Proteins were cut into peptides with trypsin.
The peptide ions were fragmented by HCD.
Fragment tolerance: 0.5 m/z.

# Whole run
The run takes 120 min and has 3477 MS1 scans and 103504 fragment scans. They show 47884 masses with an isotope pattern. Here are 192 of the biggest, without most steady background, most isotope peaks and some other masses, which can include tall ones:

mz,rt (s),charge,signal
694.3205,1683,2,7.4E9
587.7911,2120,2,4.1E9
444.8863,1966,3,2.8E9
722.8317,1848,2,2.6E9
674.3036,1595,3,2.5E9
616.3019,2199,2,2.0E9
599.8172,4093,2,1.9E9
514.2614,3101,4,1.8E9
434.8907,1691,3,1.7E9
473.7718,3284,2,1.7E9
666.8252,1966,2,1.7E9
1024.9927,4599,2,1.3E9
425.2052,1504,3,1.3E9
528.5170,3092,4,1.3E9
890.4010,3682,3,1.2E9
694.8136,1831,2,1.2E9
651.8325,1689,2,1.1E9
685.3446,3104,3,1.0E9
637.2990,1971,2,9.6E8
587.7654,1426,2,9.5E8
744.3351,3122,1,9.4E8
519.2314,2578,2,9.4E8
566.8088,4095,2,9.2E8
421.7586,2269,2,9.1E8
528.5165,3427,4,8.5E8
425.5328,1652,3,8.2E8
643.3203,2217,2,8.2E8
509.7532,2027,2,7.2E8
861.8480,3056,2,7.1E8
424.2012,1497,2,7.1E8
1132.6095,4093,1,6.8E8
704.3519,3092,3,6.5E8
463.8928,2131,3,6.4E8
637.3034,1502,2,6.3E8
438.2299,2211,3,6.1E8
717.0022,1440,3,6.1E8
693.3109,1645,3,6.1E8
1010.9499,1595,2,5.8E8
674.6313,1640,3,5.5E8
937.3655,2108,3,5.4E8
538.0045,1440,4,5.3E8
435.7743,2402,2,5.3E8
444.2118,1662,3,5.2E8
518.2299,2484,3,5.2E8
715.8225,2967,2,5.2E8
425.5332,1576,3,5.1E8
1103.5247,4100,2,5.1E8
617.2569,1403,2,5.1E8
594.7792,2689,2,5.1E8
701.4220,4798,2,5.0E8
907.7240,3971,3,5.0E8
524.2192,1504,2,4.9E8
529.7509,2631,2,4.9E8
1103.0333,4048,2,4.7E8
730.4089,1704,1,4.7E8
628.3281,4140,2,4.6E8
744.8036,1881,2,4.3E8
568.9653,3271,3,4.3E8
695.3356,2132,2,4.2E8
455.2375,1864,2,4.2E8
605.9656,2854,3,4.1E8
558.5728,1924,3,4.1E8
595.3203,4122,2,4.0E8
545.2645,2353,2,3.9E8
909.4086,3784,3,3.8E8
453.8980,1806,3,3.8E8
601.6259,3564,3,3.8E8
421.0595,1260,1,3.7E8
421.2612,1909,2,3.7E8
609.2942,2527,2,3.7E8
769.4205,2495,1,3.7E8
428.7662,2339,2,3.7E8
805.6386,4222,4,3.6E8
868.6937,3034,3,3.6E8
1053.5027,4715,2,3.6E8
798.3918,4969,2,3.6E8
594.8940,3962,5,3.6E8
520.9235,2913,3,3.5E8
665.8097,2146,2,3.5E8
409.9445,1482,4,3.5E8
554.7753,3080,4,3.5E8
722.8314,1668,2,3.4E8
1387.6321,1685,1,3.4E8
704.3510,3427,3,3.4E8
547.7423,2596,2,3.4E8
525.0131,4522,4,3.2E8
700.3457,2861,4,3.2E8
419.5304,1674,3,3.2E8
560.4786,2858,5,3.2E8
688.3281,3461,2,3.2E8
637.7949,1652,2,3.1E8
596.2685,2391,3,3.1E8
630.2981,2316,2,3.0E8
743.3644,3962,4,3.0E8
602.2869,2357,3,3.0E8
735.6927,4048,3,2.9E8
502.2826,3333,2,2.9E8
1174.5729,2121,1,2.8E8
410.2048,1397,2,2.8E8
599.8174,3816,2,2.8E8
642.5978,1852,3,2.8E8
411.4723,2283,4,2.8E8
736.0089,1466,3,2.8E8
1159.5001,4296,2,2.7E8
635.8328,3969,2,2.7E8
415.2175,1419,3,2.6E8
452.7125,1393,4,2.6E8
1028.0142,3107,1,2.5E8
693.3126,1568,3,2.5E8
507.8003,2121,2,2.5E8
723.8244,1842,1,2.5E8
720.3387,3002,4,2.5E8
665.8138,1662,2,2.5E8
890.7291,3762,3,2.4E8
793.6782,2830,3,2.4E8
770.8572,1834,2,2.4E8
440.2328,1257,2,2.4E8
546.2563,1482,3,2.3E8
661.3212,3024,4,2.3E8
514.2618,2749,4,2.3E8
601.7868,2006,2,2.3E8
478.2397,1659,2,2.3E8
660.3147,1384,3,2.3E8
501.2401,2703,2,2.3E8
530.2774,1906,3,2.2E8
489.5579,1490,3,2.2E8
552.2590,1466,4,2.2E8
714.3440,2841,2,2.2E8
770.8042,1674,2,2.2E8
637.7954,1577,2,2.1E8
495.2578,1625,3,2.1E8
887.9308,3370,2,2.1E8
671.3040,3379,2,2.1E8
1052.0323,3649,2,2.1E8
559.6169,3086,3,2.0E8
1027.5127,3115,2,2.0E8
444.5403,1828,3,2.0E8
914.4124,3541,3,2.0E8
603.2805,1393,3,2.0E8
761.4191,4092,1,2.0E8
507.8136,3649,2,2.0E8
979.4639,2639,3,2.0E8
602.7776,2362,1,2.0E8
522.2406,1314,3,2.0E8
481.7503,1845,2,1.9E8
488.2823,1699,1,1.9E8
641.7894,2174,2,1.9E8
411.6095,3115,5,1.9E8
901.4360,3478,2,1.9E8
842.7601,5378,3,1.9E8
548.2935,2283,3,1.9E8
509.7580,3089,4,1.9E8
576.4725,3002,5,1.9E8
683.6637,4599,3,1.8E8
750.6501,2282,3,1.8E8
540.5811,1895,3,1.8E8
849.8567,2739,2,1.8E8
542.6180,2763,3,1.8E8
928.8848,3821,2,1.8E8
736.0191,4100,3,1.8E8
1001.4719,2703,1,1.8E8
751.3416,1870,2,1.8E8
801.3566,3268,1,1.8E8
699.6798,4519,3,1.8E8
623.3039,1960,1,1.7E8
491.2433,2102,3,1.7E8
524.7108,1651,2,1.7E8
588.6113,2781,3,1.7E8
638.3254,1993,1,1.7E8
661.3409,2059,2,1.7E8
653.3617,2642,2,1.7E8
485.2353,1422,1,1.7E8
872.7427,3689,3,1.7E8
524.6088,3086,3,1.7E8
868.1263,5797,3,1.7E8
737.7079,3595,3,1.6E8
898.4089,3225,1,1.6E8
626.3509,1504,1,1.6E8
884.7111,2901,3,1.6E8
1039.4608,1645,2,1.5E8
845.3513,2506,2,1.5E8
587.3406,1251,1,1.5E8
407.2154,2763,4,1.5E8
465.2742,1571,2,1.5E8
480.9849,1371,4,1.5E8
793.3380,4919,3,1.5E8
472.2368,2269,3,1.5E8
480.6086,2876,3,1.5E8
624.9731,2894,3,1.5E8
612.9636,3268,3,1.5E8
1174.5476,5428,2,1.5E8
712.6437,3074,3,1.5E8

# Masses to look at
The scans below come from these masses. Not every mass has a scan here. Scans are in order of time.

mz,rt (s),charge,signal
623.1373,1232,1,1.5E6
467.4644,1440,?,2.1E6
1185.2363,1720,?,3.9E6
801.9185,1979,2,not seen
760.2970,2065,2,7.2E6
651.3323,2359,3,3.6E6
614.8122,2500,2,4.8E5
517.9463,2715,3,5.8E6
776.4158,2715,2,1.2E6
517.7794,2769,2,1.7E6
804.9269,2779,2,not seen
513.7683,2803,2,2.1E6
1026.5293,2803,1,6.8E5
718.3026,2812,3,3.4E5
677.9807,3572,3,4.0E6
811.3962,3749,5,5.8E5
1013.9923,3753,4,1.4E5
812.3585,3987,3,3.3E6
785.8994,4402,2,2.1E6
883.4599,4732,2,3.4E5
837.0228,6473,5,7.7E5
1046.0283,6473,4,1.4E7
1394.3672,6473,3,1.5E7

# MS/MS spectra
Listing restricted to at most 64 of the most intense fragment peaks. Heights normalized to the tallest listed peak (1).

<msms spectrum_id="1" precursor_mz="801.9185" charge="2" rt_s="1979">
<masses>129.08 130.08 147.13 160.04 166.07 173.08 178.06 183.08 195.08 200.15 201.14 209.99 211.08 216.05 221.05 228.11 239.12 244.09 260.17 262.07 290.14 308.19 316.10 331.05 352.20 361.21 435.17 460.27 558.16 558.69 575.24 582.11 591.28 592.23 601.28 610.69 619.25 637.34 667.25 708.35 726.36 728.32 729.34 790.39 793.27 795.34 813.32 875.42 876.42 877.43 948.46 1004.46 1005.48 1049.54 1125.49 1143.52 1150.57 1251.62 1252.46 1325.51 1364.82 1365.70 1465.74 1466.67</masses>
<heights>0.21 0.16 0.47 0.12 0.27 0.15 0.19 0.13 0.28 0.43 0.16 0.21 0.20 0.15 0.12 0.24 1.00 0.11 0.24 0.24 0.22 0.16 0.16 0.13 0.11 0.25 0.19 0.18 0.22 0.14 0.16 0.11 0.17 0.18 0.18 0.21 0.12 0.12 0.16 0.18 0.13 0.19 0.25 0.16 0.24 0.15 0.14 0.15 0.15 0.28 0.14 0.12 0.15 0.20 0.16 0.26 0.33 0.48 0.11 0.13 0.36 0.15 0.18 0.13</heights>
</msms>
Peptide call: HTLTTTASSQDVTLK
ID confidence: 99%
Explained peaks:
m/z 147.13: y1
m/z 260.17: y2
m/z 361.21: y3
m/z 460.27: y4
m/z 575.24: y5
m/z 790.39: y7
m/z 877.43: y8
m/z 948.46: y9
m/z 1049.54: y10
m/z 1150.57: y11
m/z 1251.62: y12
m/z 1364.82: y13
m/z 1465.74: y14
m/z 239.12: b2
m/z 352.20: b3
m/z 726.36: b7
m/z 813.32: b8
m/z 1143.52: b11
m/z 129.08: y1-H2O
m/z 221.05: b2-H2O
m/z 435.17: b4-H2O
m/z 637.34: b6-H2O
m/z 708.35: b7-H2O
m/z 795.34: b8-H2O
m/z 1125.49: b11-H2O
m/z 1252.46: y12 M+1
m/z 1365.70: y13 M+1
m/z 1466.67: y14 M+1

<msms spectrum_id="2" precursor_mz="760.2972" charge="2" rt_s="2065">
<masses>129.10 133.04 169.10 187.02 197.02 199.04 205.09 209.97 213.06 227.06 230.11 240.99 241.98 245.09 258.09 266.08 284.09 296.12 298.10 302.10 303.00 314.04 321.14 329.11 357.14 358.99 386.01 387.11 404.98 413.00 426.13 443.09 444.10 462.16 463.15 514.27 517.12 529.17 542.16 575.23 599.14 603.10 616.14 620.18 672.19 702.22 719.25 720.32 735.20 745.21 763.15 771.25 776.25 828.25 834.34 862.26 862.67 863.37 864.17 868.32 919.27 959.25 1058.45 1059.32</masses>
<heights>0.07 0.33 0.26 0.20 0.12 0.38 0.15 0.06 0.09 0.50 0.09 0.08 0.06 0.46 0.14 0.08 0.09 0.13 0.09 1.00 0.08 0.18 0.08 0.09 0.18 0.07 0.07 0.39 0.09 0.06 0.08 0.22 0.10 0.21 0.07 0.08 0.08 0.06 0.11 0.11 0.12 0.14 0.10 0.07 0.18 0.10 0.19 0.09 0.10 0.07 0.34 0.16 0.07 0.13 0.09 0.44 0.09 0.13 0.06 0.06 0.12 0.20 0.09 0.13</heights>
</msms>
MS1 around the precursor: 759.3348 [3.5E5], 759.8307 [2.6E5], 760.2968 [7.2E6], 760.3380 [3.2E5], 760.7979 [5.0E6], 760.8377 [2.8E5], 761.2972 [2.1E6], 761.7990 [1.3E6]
Peptide call: VPTDEC[+57.0215]C[+57.0215]PVC[+57.0215]PEG
ID confidence: 99%
Explained peaks:
m/z 205.09: y2
m/z 302.10: y3
m/z 462.16: y4
m/z 197.02: b2
m/z 298.10: b3
m/z 542.16: b5
m/z 702.22: b6
m/z 862.26: b7
m/z 959.25: b8
m/z 1058.45: b9
m/z 187.02: y2-H2O
m/z 284.09: y3-H2O
m/z 169.10: a2
m/z 514.27: a5
m/z 463.15: y4 M+1

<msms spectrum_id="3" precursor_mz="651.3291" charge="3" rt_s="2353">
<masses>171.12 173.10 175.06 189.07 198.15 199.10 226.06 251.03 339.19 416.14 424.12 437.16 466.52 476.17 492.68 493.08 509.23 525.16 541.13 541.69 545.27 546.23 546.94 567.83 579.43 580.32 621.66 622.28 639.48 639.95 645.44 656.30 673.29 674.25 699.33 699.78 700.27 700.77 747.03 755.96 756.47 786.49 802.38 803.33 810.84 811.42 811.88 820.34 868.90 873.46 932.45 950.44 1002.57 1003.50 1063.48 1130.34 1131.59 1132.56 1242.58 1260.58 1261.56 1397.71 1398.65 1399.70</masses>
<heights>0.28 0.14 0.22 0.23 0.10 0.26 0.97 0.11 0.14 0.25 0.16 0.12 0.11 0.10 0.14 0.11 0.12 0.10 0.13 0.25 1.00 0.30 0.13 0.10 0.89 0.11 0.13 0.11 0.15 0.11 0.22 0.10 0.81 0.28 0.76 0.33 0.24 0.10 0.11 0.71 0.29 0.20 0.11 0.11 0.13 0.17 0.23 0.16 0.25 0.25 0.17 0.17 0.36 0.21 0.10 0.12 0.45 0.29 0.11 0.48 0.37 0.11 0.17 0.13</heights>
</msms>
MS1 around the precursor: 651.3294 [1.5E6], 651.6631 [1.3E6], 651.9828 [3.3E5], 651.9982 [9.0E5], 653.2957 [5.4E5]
Peptide call: ESPQLHEEESLKEQLR
ID confidence: 99%
Explained peaks:
m/z 175.06: y1
m/z 416.14: y3
m/z 545.27: y4
m/z 673.29: y5
m/z 786.49: y6
m/z 873.46: y7
m/z 1002.57: y8
m/z 1131.59: y9
m/z 1260.58: y10
m/z 1397.71: y11
m/z 699.33: y11(2+)
m/z 755.96: y12(2+)
m/z 820.34: y13(2+)
m/z 546.94: y13(3+)
m/z 868.90: y14(2+)
m/z 579.43: y14(3+)
m/z 950.44: b8
m/z 476.17: b8(2+)
m/z 656.30: y5-NH3
m/z 492.68: y8-H2O(2+)
m/z 1242.58: y10-H2O
m/z 747.03: y12-H2O(2+)
m/z 810.84: y13-H2O(2+)
m/z 199.10: b2-H2O
m/z 424.12: b4-H2O
m/z 189.07: a2
m/z 645.44: p-H2O(3+)
m/z 546.23: y4 M+1
m/z 1003.50: y8 M+1
m/z 1132.56: y9 M+1
m/z 1261.56: y10 M+1

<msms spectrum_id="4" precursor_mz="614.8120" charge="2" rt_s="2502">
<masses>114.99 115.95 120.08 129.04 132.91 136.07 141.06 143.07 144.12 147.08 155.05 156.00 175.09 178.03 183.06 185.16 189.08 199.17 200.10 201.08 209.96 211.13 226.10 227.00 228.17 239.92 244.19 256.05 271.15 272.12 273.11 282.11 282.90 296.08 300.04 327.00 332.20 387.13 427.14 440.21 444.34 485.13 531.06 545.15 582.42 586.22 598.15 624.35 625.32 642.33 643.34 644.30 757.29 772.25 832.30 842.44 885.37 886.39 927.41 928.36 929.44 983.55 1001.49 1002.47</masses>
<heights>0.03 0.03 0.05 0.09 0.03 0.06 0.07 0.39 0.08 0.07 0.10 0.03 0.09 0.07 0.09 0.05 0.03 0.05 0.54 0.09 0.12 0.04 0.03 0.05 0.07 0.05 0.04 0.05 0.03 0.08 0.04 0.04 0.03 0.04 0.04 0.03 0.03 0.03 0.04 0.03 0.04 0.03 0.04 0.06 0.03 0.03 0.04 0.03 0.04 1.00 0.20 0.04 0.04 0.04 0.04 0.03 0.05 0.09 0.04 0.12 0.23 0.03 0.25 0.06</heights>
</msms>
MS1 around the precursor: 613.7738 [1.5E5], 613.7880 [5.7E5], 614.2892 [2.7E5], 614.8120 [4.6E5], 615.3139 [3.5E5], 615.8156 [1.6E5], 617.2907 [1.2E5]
Peptide call: NIDEDPGTVLR
ID confidence: 98%
Explained peaks:
m/z 175.09: y1
m/z 642.33: y6
m/z 757.29: y7
m/z 886.39: y8
m/z 1001.49: y9
m/z 228.17: b2
m/z 842.44: b8
m/z 271.15: y2-NH3
m/z 624.35: y6-H2O
m/z 625.32: y6-NH3
m/z 209.96: b2-H2O
m/z 200.10: a2
m/z 643.34: y6 M+1
m/z 1002.47: y9 M+1

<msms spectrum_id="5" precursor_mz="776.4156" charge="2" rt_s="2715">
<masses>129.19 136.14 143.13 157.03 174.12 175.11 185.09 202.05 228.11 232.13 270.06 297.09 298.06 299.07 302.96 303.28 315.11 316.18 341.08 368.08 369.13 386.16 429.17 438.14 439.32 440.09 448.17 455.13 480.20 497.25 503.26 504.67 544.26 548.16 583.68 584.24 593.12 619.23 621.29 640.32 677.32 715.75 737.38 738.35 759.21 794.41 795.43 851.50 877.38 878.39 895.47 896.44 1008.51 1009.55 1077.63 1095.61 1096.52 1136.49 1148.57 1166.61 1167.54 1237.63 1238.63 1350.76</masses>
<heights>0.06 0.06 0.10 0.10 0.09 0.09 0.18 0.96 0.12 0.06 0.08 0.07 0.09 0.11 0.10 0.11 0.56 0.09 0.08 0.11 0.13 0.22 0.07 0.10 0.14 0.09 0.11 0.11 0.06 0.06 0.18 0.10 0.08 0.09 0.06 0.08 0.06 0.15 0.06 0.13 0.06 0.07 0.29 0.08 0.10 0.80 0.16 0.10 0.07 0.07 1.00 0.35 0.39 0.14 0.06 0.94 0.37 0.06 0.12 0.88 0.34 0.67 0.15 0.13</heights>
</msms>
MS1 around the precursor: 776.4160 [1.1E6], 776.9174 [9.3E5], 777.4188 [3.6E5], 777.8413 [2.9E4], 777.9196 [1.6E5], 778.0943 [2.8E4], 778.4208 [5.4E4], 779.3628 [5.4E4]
Peptide call: SNLAASLTGPHSIAGR
ID confidence: 99%
Explained peaks:
m/z 175.11: y1
m/z 232.13: y2
m/z 303.28: y3
m/z 503.26: y5
m/z 737.38: y7
m/z 794.41: y8
m/z 895.47: y9
m/z 448.17: y9(2+)
m/z 1008.51: y10
m/z 504.67: y10(2+)
m/z 1095.61: y11
m/z 1166.61: y12
m/z 584.24: y12(2+)
m/z 1237.63: y13
m/z 619.23: y13(2+)
m/z 1350.76: y14
m/z 202.05: b2
m/z 315.11: b3
m/z 386.16: b4
m/z 544.26: b6
m/z 1136.49: b12
m/z 157.03: y1-H2O
m/z 877.38: y9-H2O
m/z 1077.63: y11-H2O
m/z 1148.57: y12-H2O
m/z 185.09: b2-NH3
m/z 297.09: b3-H2O
m/z 298.06: b3-NH3
m/z 368.08: b4-H2O
m/z 369.13: b4-NH3
m/z 174.12: a2
m/z 429.17: a5
m/z 439.32: y9-H2O(2+) or b5-H2O
m/z 640.32: y6 or b7-NH3
m/z 738.35: y7 M+1
m/z 795.43: y8 M+1
m/z 896.44: y9 M+1
m/z 1009.55: y10 M+1
m/z 1096.52: y11 M+1
m/z 1167.54: y12 M+1
m/z 1238.63: y13 M+1

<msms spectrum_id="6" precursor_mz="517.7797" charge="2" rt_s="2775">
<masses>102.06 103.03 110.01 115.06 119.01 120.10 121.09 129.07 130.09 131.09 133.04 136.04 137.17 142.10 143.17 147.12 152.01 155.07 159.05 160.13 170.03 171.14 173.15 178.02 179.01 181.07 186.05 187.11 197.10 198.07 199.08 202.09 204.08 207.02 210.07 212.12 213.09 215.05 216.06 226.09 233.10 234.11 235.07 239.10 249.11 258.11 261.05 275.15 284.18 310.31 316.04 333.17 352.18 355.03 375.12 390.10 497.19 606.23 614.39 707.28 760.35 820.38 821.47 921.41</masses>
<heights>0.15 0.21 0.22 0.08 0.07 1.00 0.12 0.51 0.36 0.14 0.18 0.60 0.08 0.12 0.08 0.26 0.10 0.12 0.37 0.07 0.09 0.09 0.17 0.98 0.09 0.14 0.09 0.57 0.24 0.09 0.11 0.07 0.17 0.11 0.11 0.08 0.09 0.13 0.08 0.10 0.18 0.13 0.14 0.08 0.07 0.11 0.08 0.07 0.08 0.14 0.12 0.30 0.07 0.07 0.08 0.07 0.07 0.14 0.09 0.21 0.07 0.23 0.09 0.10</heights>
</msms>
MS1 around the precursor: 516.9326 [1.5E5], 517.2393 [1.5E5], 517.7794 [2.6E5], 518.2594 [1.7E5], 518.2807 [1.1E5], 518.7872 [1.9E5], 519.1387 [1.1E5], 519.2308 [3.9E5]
Peptide call: LTLTGSEWK
ID confidence: 99%
Explained peaks:
m/z 147.12: y1
m/z 333.17: y2
m/z 275.15: y4(2+)
m/z 606.23: y5
m/z 707.28: y6
m/z 820.38: y7
m/z 921.41: y8
m/z 215.05: b2
m/z 129.07: y1-H2O
m/z 197.10: b2-H2O
m/z 187.11: a2
m/z 159.05: W immonium
m/z 821.47: y7 M+1

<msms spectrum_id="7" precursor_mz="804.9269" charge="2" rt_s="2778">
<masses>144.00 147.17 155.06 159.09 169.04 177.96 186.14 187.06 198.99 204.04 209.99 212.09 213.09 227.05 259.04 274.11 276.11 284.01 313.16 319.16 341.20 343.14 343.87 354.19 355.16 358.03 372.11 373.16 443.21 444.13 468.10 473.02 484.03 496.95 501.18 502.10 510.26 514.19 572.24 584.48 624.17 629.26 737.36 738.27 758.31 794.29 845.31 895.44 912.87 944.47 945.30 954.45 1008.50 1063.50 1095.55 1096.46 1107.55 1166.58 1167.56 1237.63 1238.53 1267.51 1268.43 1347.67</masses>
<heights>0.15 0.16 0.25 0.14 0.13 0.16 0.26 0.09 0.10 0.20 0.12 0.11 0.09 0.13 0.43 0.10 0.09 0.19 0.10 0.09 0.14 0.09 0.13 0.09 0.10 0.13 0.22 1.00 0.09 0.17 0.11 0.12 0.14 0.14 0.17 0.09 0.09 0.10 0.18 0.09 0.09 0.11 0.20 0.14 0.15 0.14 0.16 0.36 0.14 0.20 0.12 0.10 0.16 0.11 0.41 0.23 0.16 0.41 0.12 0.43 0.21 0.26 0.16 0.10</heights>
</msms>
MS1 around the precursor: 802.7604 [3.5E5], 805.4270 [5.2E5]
Peptide call: unknown

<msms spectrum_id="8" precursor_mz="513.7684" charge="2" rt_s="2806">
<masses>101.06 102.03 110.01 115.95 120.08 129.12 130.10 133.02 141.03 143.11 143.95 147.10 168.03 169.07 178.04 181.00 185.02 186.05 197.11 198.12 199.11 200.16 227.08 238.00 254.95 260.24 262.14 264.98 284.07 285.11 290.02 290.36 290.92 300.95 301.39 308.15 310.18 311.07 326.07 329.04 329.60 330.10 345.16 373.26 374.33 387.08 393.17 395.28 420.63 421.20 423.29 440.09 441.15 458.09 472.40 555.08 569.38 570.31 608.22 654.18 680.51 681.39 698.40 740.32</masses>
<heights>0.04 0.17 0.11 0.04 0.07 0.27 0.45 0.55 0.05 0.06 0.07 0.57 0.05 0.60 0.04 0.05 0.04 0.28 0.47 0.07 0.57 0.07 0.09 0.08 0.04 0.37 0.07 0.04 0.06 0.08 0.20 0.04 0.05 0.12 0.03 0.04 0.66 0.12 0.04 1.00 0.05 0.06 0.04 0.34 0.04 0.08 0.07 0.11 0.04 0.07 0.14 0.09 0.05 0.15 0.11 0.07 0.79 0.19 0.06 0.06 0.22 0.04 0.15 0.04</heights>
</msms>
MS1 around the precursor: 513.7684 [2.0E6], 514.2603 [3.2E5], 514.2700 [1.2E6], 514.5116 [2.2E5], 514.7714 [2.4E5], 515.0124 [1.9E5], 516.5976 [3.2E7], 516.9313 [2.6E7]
Peptide call: KAEEKYMK
ID confidence: 95%
Explained peaks:
m/z 147.10: y1
m/z 569.38: y4
m/z 698.40: y5
m/z 329.04: b3
m/z 458.09: b4
m/z 129.12: y1-H2O
m/z 260.24: y2-H2O
m/z 423.29: y3-H2O
m/z 440.09: b4-H2O
m/z 101.06: a1
m/z 570.31: y4 M+1

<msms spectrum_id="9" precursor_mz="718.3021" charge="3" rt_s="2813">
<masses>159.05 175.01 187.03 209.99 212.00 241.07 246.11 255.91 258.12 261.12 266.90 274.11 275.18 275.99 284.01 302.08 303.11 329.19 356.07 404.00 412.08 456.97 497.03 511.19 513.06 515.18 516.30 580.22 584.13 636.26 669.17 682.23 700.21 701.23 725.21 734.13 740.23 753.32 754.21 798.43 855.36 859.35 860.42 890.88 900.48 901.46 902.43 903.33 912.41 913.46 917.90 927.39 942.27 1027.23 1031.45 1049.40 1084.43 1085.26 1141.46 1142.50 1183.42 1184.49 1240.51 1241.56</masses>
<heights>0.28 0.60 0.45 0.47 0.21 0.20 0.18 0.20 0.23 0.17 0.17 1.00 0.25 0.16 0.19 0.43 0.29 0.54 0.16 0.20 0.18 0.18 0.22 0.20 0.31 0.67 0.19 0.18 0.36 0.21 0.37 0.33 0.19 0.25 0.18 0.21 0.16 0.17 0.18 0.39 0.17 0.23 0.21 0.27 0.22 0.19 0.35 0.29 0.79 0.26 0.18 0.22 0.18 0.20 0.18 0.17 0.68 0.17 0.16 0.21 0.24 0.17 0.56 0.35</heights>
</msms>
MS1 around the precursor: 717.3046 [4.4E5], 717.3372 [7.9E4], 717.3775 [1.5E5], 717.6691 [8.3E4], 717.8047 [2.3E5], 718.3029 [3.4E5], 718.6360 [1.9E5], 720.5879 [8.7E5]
Peptide call: DWAGEC[+57.0215]GHGVGDGGPGEWPGR
ID confidence: 99%
Explained peaks:
m/z 175.01: y1
m/z 329.19: y3
m/z 515.18: y4
m/z 258.12: y4(2+)
m/z 798.43: y7
m/z 855.36: y8
m/z 912.41: y9
m/z 1027.23: y10
m/z 1084.43: y11
m/z 1183.42: y12
m/z 1240.51: y13
m/z 890.88: y18(2+)
m/z 302.08: b2
m/z 284.01: b2-H2O
m/z 412.08: b4-H2O
m/z 669.17: b14-H2O(2+)
m/z 274.11: a2
m/z 942.27: a9
m/z 456.97: y9(2+) or b8(2+)
m/z 701.23: y6 or b6-H2O
m/z 159.05: W immonium
m/z 516.30: y4 M+1
m/z 913.46: y9 M+1
m/z 1085.26: y11 M+1
m/z 1184.49: y12 M+1
m/z 1241.56: y13 M+1

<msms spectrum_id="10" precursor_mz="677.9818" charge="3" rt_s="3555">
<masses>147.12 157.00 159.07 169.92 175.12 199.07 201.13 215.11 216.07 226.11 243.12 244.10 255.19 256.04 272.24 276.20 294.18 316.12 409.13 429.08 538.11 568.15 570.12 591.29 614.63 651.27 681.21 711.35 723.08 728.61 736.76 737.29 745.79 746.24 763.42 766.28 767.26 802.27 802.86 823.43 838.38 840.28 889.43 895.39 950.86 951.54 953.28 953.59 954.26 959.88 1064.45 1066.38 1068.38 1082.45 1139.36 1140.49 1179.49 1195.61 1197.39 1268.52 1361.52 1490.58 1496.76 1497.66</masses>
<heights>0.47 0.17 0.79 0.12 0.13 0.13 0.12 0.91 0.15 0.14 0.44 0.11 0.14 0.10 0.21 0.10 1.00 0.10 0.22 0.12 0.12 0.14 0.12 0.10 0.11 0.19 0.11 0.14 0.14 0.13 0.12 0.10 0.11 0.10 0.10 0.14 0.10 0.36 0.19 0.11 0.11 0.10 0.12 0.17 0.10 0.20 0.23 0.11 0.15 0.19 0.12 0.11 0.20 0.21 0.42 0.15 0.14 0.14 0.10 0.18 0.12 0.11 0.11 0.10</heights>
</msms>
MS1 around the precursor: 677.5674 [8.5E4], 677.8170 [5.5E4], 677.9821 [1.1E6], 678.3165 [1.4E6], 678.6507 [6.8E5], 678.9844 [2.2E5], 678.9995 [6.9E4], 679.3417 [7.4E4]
Peptide call: IEWLESH[+57.0215]QDADIEDFK
ID confidence: 65%
Lower-ranked matches: IEWLESHQD[+57.0215]ADIEDFK 5%
These differ only in where the modification sits.
Explained peaks for the first candidate:
m/z 147.12: y1
m/z 294.18: y2
m/z 409.13: y3
m/z 538.11: y4
m/z 651.27: y5
m/z 766.28: y6
m/z 1361.52: y11
m/z 681.21: y11(2+)
m/z 1490.58: y12
m/z 745.79: y12(2+)
m/z 802.27: y13(2+)
m/z 895.39: y14(2+)
m/z 959.88: y15(2+)
m/z 243.12: b2
m/z 429.08: b3
m/z 1195.61: b9
m/z 276.20: y2-H2O
m/z 736.76: y12-H2O(2+)
m/z 215.11: a2
m/z 159.07: W immonium

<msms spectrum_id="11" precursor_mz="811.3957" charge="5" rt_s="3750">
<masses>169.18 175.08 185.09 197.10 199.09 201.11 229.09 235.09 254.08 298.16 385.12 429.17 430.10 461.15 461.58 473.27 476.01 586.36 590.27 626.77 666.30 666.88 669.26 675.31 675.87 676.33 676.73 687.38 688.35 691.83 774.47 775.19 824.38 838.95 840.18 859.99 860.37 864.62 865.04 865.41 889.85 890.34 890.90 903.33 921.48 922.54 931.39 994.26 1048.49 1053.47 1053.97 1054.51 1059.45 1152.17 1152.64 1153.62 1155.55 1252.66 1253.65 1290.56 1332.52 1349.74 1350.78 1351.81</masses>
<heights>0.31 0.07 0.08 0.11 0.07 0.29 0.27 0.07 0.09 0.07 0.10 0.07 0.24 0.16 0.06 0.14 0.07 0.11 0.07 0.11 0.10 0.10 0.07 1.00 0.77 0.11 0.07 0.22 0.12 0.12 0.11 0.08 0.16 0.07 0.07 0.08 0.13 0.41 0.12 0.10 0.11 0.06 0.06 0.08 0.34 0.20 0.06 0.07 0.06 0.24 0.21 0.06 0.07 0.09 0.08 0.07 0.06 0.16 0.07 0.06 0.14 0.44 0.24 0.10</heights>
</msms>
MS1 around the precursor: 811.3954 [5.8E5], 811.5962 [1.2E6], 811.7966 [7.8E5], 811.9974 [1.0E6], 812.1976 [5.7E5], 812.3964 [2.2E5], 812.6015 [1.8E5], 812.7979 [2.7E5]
Peptide call: VESSPVPGGTYNALC[+57.0215]IKDEEKPC[+57.0215]GDPPSFPHTILQGR
ID confidence: 90%
Explained peaks:
m/z 175.08: y1
m/z 473.27: y4
m/z 586.36: y5
m/z 687.38: y6
m/z 824.38: y7
m/z 921.48: y8
m/z 461.15: y8(2+)
m/z 1155.55: y10
m/z 1252.66: y11
m/z 626.77: y11(2+)
m/z 1349.74: y12
m/z 675.31: y12(2+)
m/z 889.85: y16(2+)
m/z 1048.49: y27(3+)
m/z 1152.17: y31(3+)
m/z 229.09: b2
m/z 298.16: b3-H2O
m/z 385.12: b4-H2O
m/z 201.11: a2
m/z 688.35: y6 M+1
m/z 922.54: y8 M+1
m/z 1253.65: y11 M+1
m/z 1350.78: y12 M+1

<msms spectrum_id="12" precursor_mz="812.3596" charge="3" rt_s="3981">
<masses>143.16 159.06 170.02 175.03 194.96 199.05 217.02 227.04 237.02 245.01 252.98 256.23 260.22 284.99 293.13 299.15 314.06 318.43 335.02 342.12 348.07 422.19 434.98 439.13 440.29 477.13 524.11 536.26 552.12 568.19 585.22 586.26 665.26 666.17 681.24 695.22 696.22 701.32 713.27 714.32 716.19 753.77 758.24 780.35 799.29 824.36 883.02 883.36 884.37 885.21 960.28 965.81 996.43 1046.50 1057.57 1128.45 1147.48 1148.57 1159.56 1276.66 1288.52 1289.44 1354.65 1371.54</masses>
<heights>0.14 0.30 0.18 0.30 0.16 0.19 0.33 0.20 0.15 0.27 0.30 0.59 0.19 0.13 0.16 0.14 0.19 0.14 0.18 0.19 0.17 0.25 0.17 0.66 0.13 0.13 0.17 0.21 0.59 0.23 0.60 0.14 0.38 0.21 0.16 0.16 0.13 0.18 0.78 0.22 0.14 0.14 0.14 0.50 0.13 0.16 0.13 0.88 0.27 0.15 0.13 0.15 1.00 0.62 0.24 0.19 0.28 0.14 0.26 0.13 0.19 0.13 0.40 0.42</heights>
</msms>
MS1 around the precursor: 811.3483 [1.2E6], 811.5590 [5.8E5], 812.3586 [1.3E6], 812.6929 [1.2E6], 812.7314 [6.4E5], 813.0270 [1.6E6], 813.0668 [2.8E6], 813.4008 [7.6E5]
Peptide call: DHWIIDTDYETYAVQYSC[+57.0215]R
ID confidence: 99%
Explained peaks:
m/z 175.03: y1
m/z 335.02: y2
m/z 422.19: y3
m/z 585.22: y4
m/z 293.13: y4(2+)
m/z 713.27: y5
m/z 883.36: y7
m/z 1046.50: y8
m/z 1147.48: y9
m/z 1276.66: y10
m/z 252.98: b2
m/z 439.13: b3
m/z 552.12: b4
m/z 665.26: b5
m/z 780.35: b6
m/z 996.43: b8
m/z 1159.56: b9
m/z 1288.52: b10
m/z 568.19: y4-NH3
m/z 1371.54: b11-H2O
m/z 695.22: y5-H2O or b11(2+)
m/z 159.06: W immonium
m/z 440.29: b3 M+1
m/z 586.26: y4 M+1
m/z 666.17: b5 M+1
m/z 714.32: y5 M+1
m/z 884.37: y7 M+1
m/z 1148.57: y9 M+1
m/z 1289.44: b10 M+1

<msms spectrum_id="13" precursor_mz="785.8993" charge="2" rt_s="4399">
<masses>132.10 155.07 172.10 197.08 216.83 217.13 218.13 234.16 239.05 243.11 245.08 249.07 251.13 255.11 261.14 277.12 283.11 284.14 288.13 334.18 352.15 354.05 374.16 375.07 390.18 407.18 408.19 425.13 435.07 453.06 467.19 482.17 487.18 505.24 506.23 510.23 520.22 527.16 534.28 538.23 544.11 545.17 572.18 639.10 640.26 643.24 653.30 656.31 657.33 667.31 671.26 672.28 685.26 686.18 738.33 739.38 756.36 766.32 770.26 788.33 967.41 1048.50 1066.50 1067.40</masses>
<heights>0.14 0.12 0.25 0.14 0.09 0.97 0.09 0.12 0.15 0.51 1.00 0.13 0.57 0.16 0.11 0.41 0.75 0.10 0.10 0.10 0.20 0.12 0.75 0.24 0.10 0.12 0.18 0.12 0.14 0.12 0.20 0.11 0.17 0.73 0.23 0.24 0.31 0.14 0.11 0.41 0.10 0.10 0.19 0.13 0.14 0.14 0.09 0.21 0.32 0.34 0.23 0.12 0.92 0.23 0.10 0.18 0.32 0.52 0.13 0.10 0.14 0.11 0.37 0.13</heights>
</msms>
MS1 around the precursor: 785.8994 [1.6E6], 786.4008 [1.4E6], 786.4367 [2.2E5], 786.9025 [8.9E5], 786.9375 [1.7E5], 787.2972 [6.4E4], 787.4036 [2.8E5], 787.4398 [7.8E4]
Peptide call: LHTDAFVPGQPFEL
ID confidence: 99%
Explained peaks:
m/z 132.10: y1
m/z 261.14: y2
m/z 408.19: y3
m/z 505.24: y4
m/z 251.13: b2
m/z 352.15: b3
m/z 467.19: b4
m/z 538.23: b5
m/z 685.26: b6
m/z 1066.50: b10
m/z 243.11: y2-H2O
m/z 390.18: y3-H2O
m/z 334.18: b3-H2O
m/z 520.22: b5-H2O
m/z 667.31: b6-H2O
m/z 766.32: b7-H2O
m/z 1048.50: b10-H2O
m/z 510.23: a5
m/z 657.33: a6
m/z 506.23: y4 M+1
m/z 686.18: b6 M+1
m/z 1067.40: b10 M+1

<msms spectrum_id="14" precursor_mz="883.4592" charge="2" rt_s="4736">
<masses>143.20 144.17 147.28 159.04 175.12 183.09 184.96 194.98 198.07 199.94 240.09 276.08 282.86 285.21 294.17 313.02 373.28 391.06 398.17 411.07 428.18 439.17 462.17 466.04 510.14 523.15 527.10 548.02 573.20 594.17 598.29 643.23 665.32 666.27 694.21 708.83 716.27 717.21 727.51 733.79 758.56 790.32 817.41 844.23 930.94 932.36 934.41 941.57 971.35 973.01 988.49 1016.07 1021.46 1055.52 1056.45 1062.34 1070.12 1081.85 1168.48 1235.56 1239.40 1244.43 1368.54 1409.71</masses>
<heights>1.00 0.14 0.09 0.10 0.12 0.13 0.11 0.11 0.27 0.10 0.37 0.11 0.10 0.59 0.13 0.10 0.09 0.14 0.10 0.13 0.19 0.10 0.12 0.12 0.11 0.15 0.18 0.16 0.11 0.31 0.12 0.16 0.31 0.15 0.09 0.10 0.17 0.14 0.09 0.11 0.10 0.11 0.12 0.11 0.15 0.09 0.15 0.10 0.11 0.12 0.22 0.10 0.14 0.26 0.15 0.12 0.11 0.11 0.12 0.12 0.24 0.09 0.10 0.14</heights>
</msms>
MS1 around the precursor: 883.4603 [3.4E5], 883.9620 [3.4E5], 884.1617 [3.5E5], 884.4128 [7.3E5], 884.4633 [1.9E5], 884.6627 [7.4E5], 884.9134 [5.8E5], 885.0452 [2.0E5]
Peptide call: [+57.0215]-LNLEAINYLAAGGDFK
ID confidence: 70%
Explained peaks:
m/z 147.28: y1
m/z 294.17: y2
m/z 466.04: y4
m/z 523.15: y5
m/z 594.17: y6
m/z 665.32: y7
m/z 941.57: y9
m/z 1055.52: y10
m/z 1168.48: y11
m/z 1239.40: y12
m/z 1368.54: y13
m/z 285.21: b2
m/z 398.17: b3
m/z 527.10: b4
m/z 598.29: b5
m/z 988.49: b8
m/z 276.08: y2-H2O
m/z 510.14: b4-NH3
m/z 143.20: a1
m/z 666.27: y7 M+1
m/z 1056.45: y10 M+1

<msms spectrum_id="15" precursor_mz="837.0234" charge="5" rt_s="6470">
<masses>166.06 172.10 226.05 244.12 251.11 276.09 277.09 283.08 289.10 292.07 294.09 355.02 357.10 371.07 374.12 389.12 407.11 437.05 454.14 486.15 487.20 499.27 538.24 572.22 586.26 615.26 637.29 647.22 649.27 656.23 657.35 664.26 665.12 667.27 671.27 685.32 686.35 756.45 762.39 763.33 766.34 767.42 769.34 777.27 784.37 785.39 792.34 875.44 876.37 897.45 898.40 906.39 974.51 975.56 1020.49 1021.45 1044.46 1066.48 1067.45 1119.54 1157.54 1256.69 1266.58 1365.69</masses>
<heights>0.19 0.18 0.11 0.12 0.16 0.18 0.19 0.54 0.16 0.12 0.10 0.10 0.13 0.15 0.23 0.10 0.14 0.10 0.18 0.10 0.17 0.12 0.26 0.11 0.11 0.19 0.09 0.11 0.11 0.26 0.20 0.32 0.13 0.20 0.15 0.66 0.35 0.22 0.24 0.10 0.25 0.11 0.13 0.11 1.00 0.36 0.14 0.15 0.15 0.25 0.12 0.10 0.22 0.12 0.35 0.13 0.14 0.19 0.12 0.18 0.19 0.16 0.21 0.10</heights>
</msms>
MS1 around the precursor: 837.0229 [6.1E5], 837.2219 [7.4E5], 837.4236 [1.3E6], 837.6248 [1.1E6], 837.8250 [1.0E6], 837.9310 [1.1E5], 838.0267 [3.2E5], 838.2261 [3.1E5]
Compared with scan 13, the neutral mass is about 2610.30 Da heavier. Shared peaks include that scan's b2, b5, b6 and b10.
Peptide call: LHTDAFVPGQPFELQFLVLENEYQVFVNNKPIC[+57.0215]QF
ID confidence: 99%
Explained peaks:
m/z 166.06: y1
m/z 294.09: y2
m/z 454.14: y3
m/z 664.26: y5
m/z 792.34: y6
m/z 906.39: y7
m/z 1020.49: y8
m/z 1119.54: y9
m/z 1266.58: y10
m/z 1365.69: y11
m/z 251.11: b2
m/z 538.24: b5
m/z 685.32: b6
m/z 784.37: b7
m/z 1066.48: b10
m/z 276.09: y2-H2O
m/z 277.09: y2-NH3
m/z 647.22: y5-NH3
m/z 667.27: b6-H2O
m/z 766.34: b7-H2O
m/z 665.12: y5 M+1
m/z 686.35: b6 M+1
m/z 767.42: b7-H2O M+1
m/z 785.39: b7 M+1
m/z 1021.45: y8 M+1
m/z 1067.45: b10 M+1

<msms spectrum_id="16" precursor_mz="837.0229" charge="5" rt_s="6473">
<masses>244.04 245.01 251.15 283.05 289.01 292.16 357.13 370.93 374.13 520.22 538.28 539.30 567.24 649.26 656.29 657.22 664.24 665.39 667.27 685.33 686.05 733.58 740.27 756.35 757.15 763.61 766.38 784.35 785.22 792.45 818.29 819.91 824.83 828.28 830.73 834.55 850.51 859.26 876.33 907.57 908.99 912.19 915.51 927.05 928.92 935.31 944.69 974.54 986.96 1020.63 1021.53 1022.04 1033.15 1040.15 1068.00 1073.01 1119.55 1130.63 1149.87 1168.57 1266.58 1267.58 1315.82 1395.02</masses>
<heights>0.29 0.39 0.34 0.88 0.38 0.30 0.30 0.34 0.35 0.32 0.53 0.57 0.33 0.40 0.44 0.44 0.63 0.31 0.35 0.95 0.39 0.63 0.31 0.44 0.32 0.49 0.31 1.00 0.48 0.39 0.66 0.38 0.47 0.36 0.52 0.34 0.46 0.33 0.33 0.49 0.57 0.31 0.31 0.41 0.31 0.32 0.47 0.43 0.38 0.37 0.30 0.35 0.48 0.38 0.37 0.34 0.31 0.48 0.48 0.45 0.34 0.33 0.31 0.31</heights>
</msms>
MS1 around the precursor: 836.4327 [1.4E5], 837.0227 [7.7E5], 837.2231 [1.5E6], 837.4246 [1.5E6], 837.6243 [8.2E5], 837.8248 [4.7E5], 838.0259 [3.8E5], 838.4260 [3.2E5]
Same precursor as scan 15 and at about the same time. The peaks in common include that scan's b2, b5, b6, b7, y5, y6, y9 and y10.
Peptide call: LHTDAFVPGQPFELQFLVLENEYQVFVNNKPIC[+57.0215]QF
ID confidence: 90%
Explained peaks:
m/z 567.24: y4
m/z 664.24: y5
m/z 792.45: y6
m/z 1119.55: y9
m/z 1266.58: y10
m/z 251.15: b2
m/z 538.28: b5
m/z 685.33: b6
m/z 784.35: b7
m/z 1020.63: b18(2+) or y8
m/z 665.39: y5 M+1
m/z 785.22: b7 M+1
m/z 1267.58: y10 M+1

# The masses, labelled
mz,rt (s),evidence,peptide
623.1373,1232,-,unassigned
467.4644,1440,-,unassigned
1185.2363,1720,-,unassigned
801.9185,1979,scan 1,HTLTTTASSQDVTLK
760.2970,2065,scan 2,VPTDEC[+57.0215]C[+57.0215]PVC[+57.0215]PEG
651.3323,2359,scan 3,ESPQLHEEESLKEQLR
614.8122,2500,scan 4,NIDEDPGTVLR
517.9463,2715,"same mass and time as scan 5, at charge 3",SNLAASLTGPHSIAGR
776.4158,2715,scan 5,SNLAASLTGPHSIAGR
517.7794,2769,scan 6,LTLTGSEWK
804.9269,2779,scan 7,unassigned
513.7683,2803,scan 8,KAEEKYMK
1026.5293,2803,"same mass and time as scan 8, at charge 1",KAEEKYMK
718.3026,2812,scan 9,DWAGEC[+57.0215]GHGVGDGGPGEWPGR
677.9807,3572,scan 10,IEWLESH[+57.0215]QDADIEDFK (uncertain)
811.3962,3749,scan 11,VESSPVPGGTYNALC[+57.0215]IKDEEKPC[+57.0215]GDPPSFPHTILQGR
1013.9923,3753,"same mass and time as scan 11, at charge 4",VESSPVPGGTYNALC[+57.0215]IKDEEKPC[+57.0215]GDPPSFPHTILQGR
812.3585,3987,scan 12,DHWIIDTDYETYAVQYSC[+57.0215]R
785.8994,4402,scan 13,LHTDAFVPGQPFEL
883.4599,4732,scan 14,[+57.0215]-LNLEAINYLAAGGDFK (uncertain)
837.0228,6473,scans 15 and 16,LHTDAFVPGQPFELQFLVLENEYQVFVNNKPIC[+57.0215]QF
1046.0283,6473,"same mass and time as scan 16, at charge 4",LHTDAFVPGQPFELQFLVLENEYQVFVNNKPIC[+57.0215]QF
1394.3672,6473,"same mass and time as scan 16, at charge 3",LHTDAFVPGQPFELQFLVLENEYQVFVNNKPIC[+57.0215]QF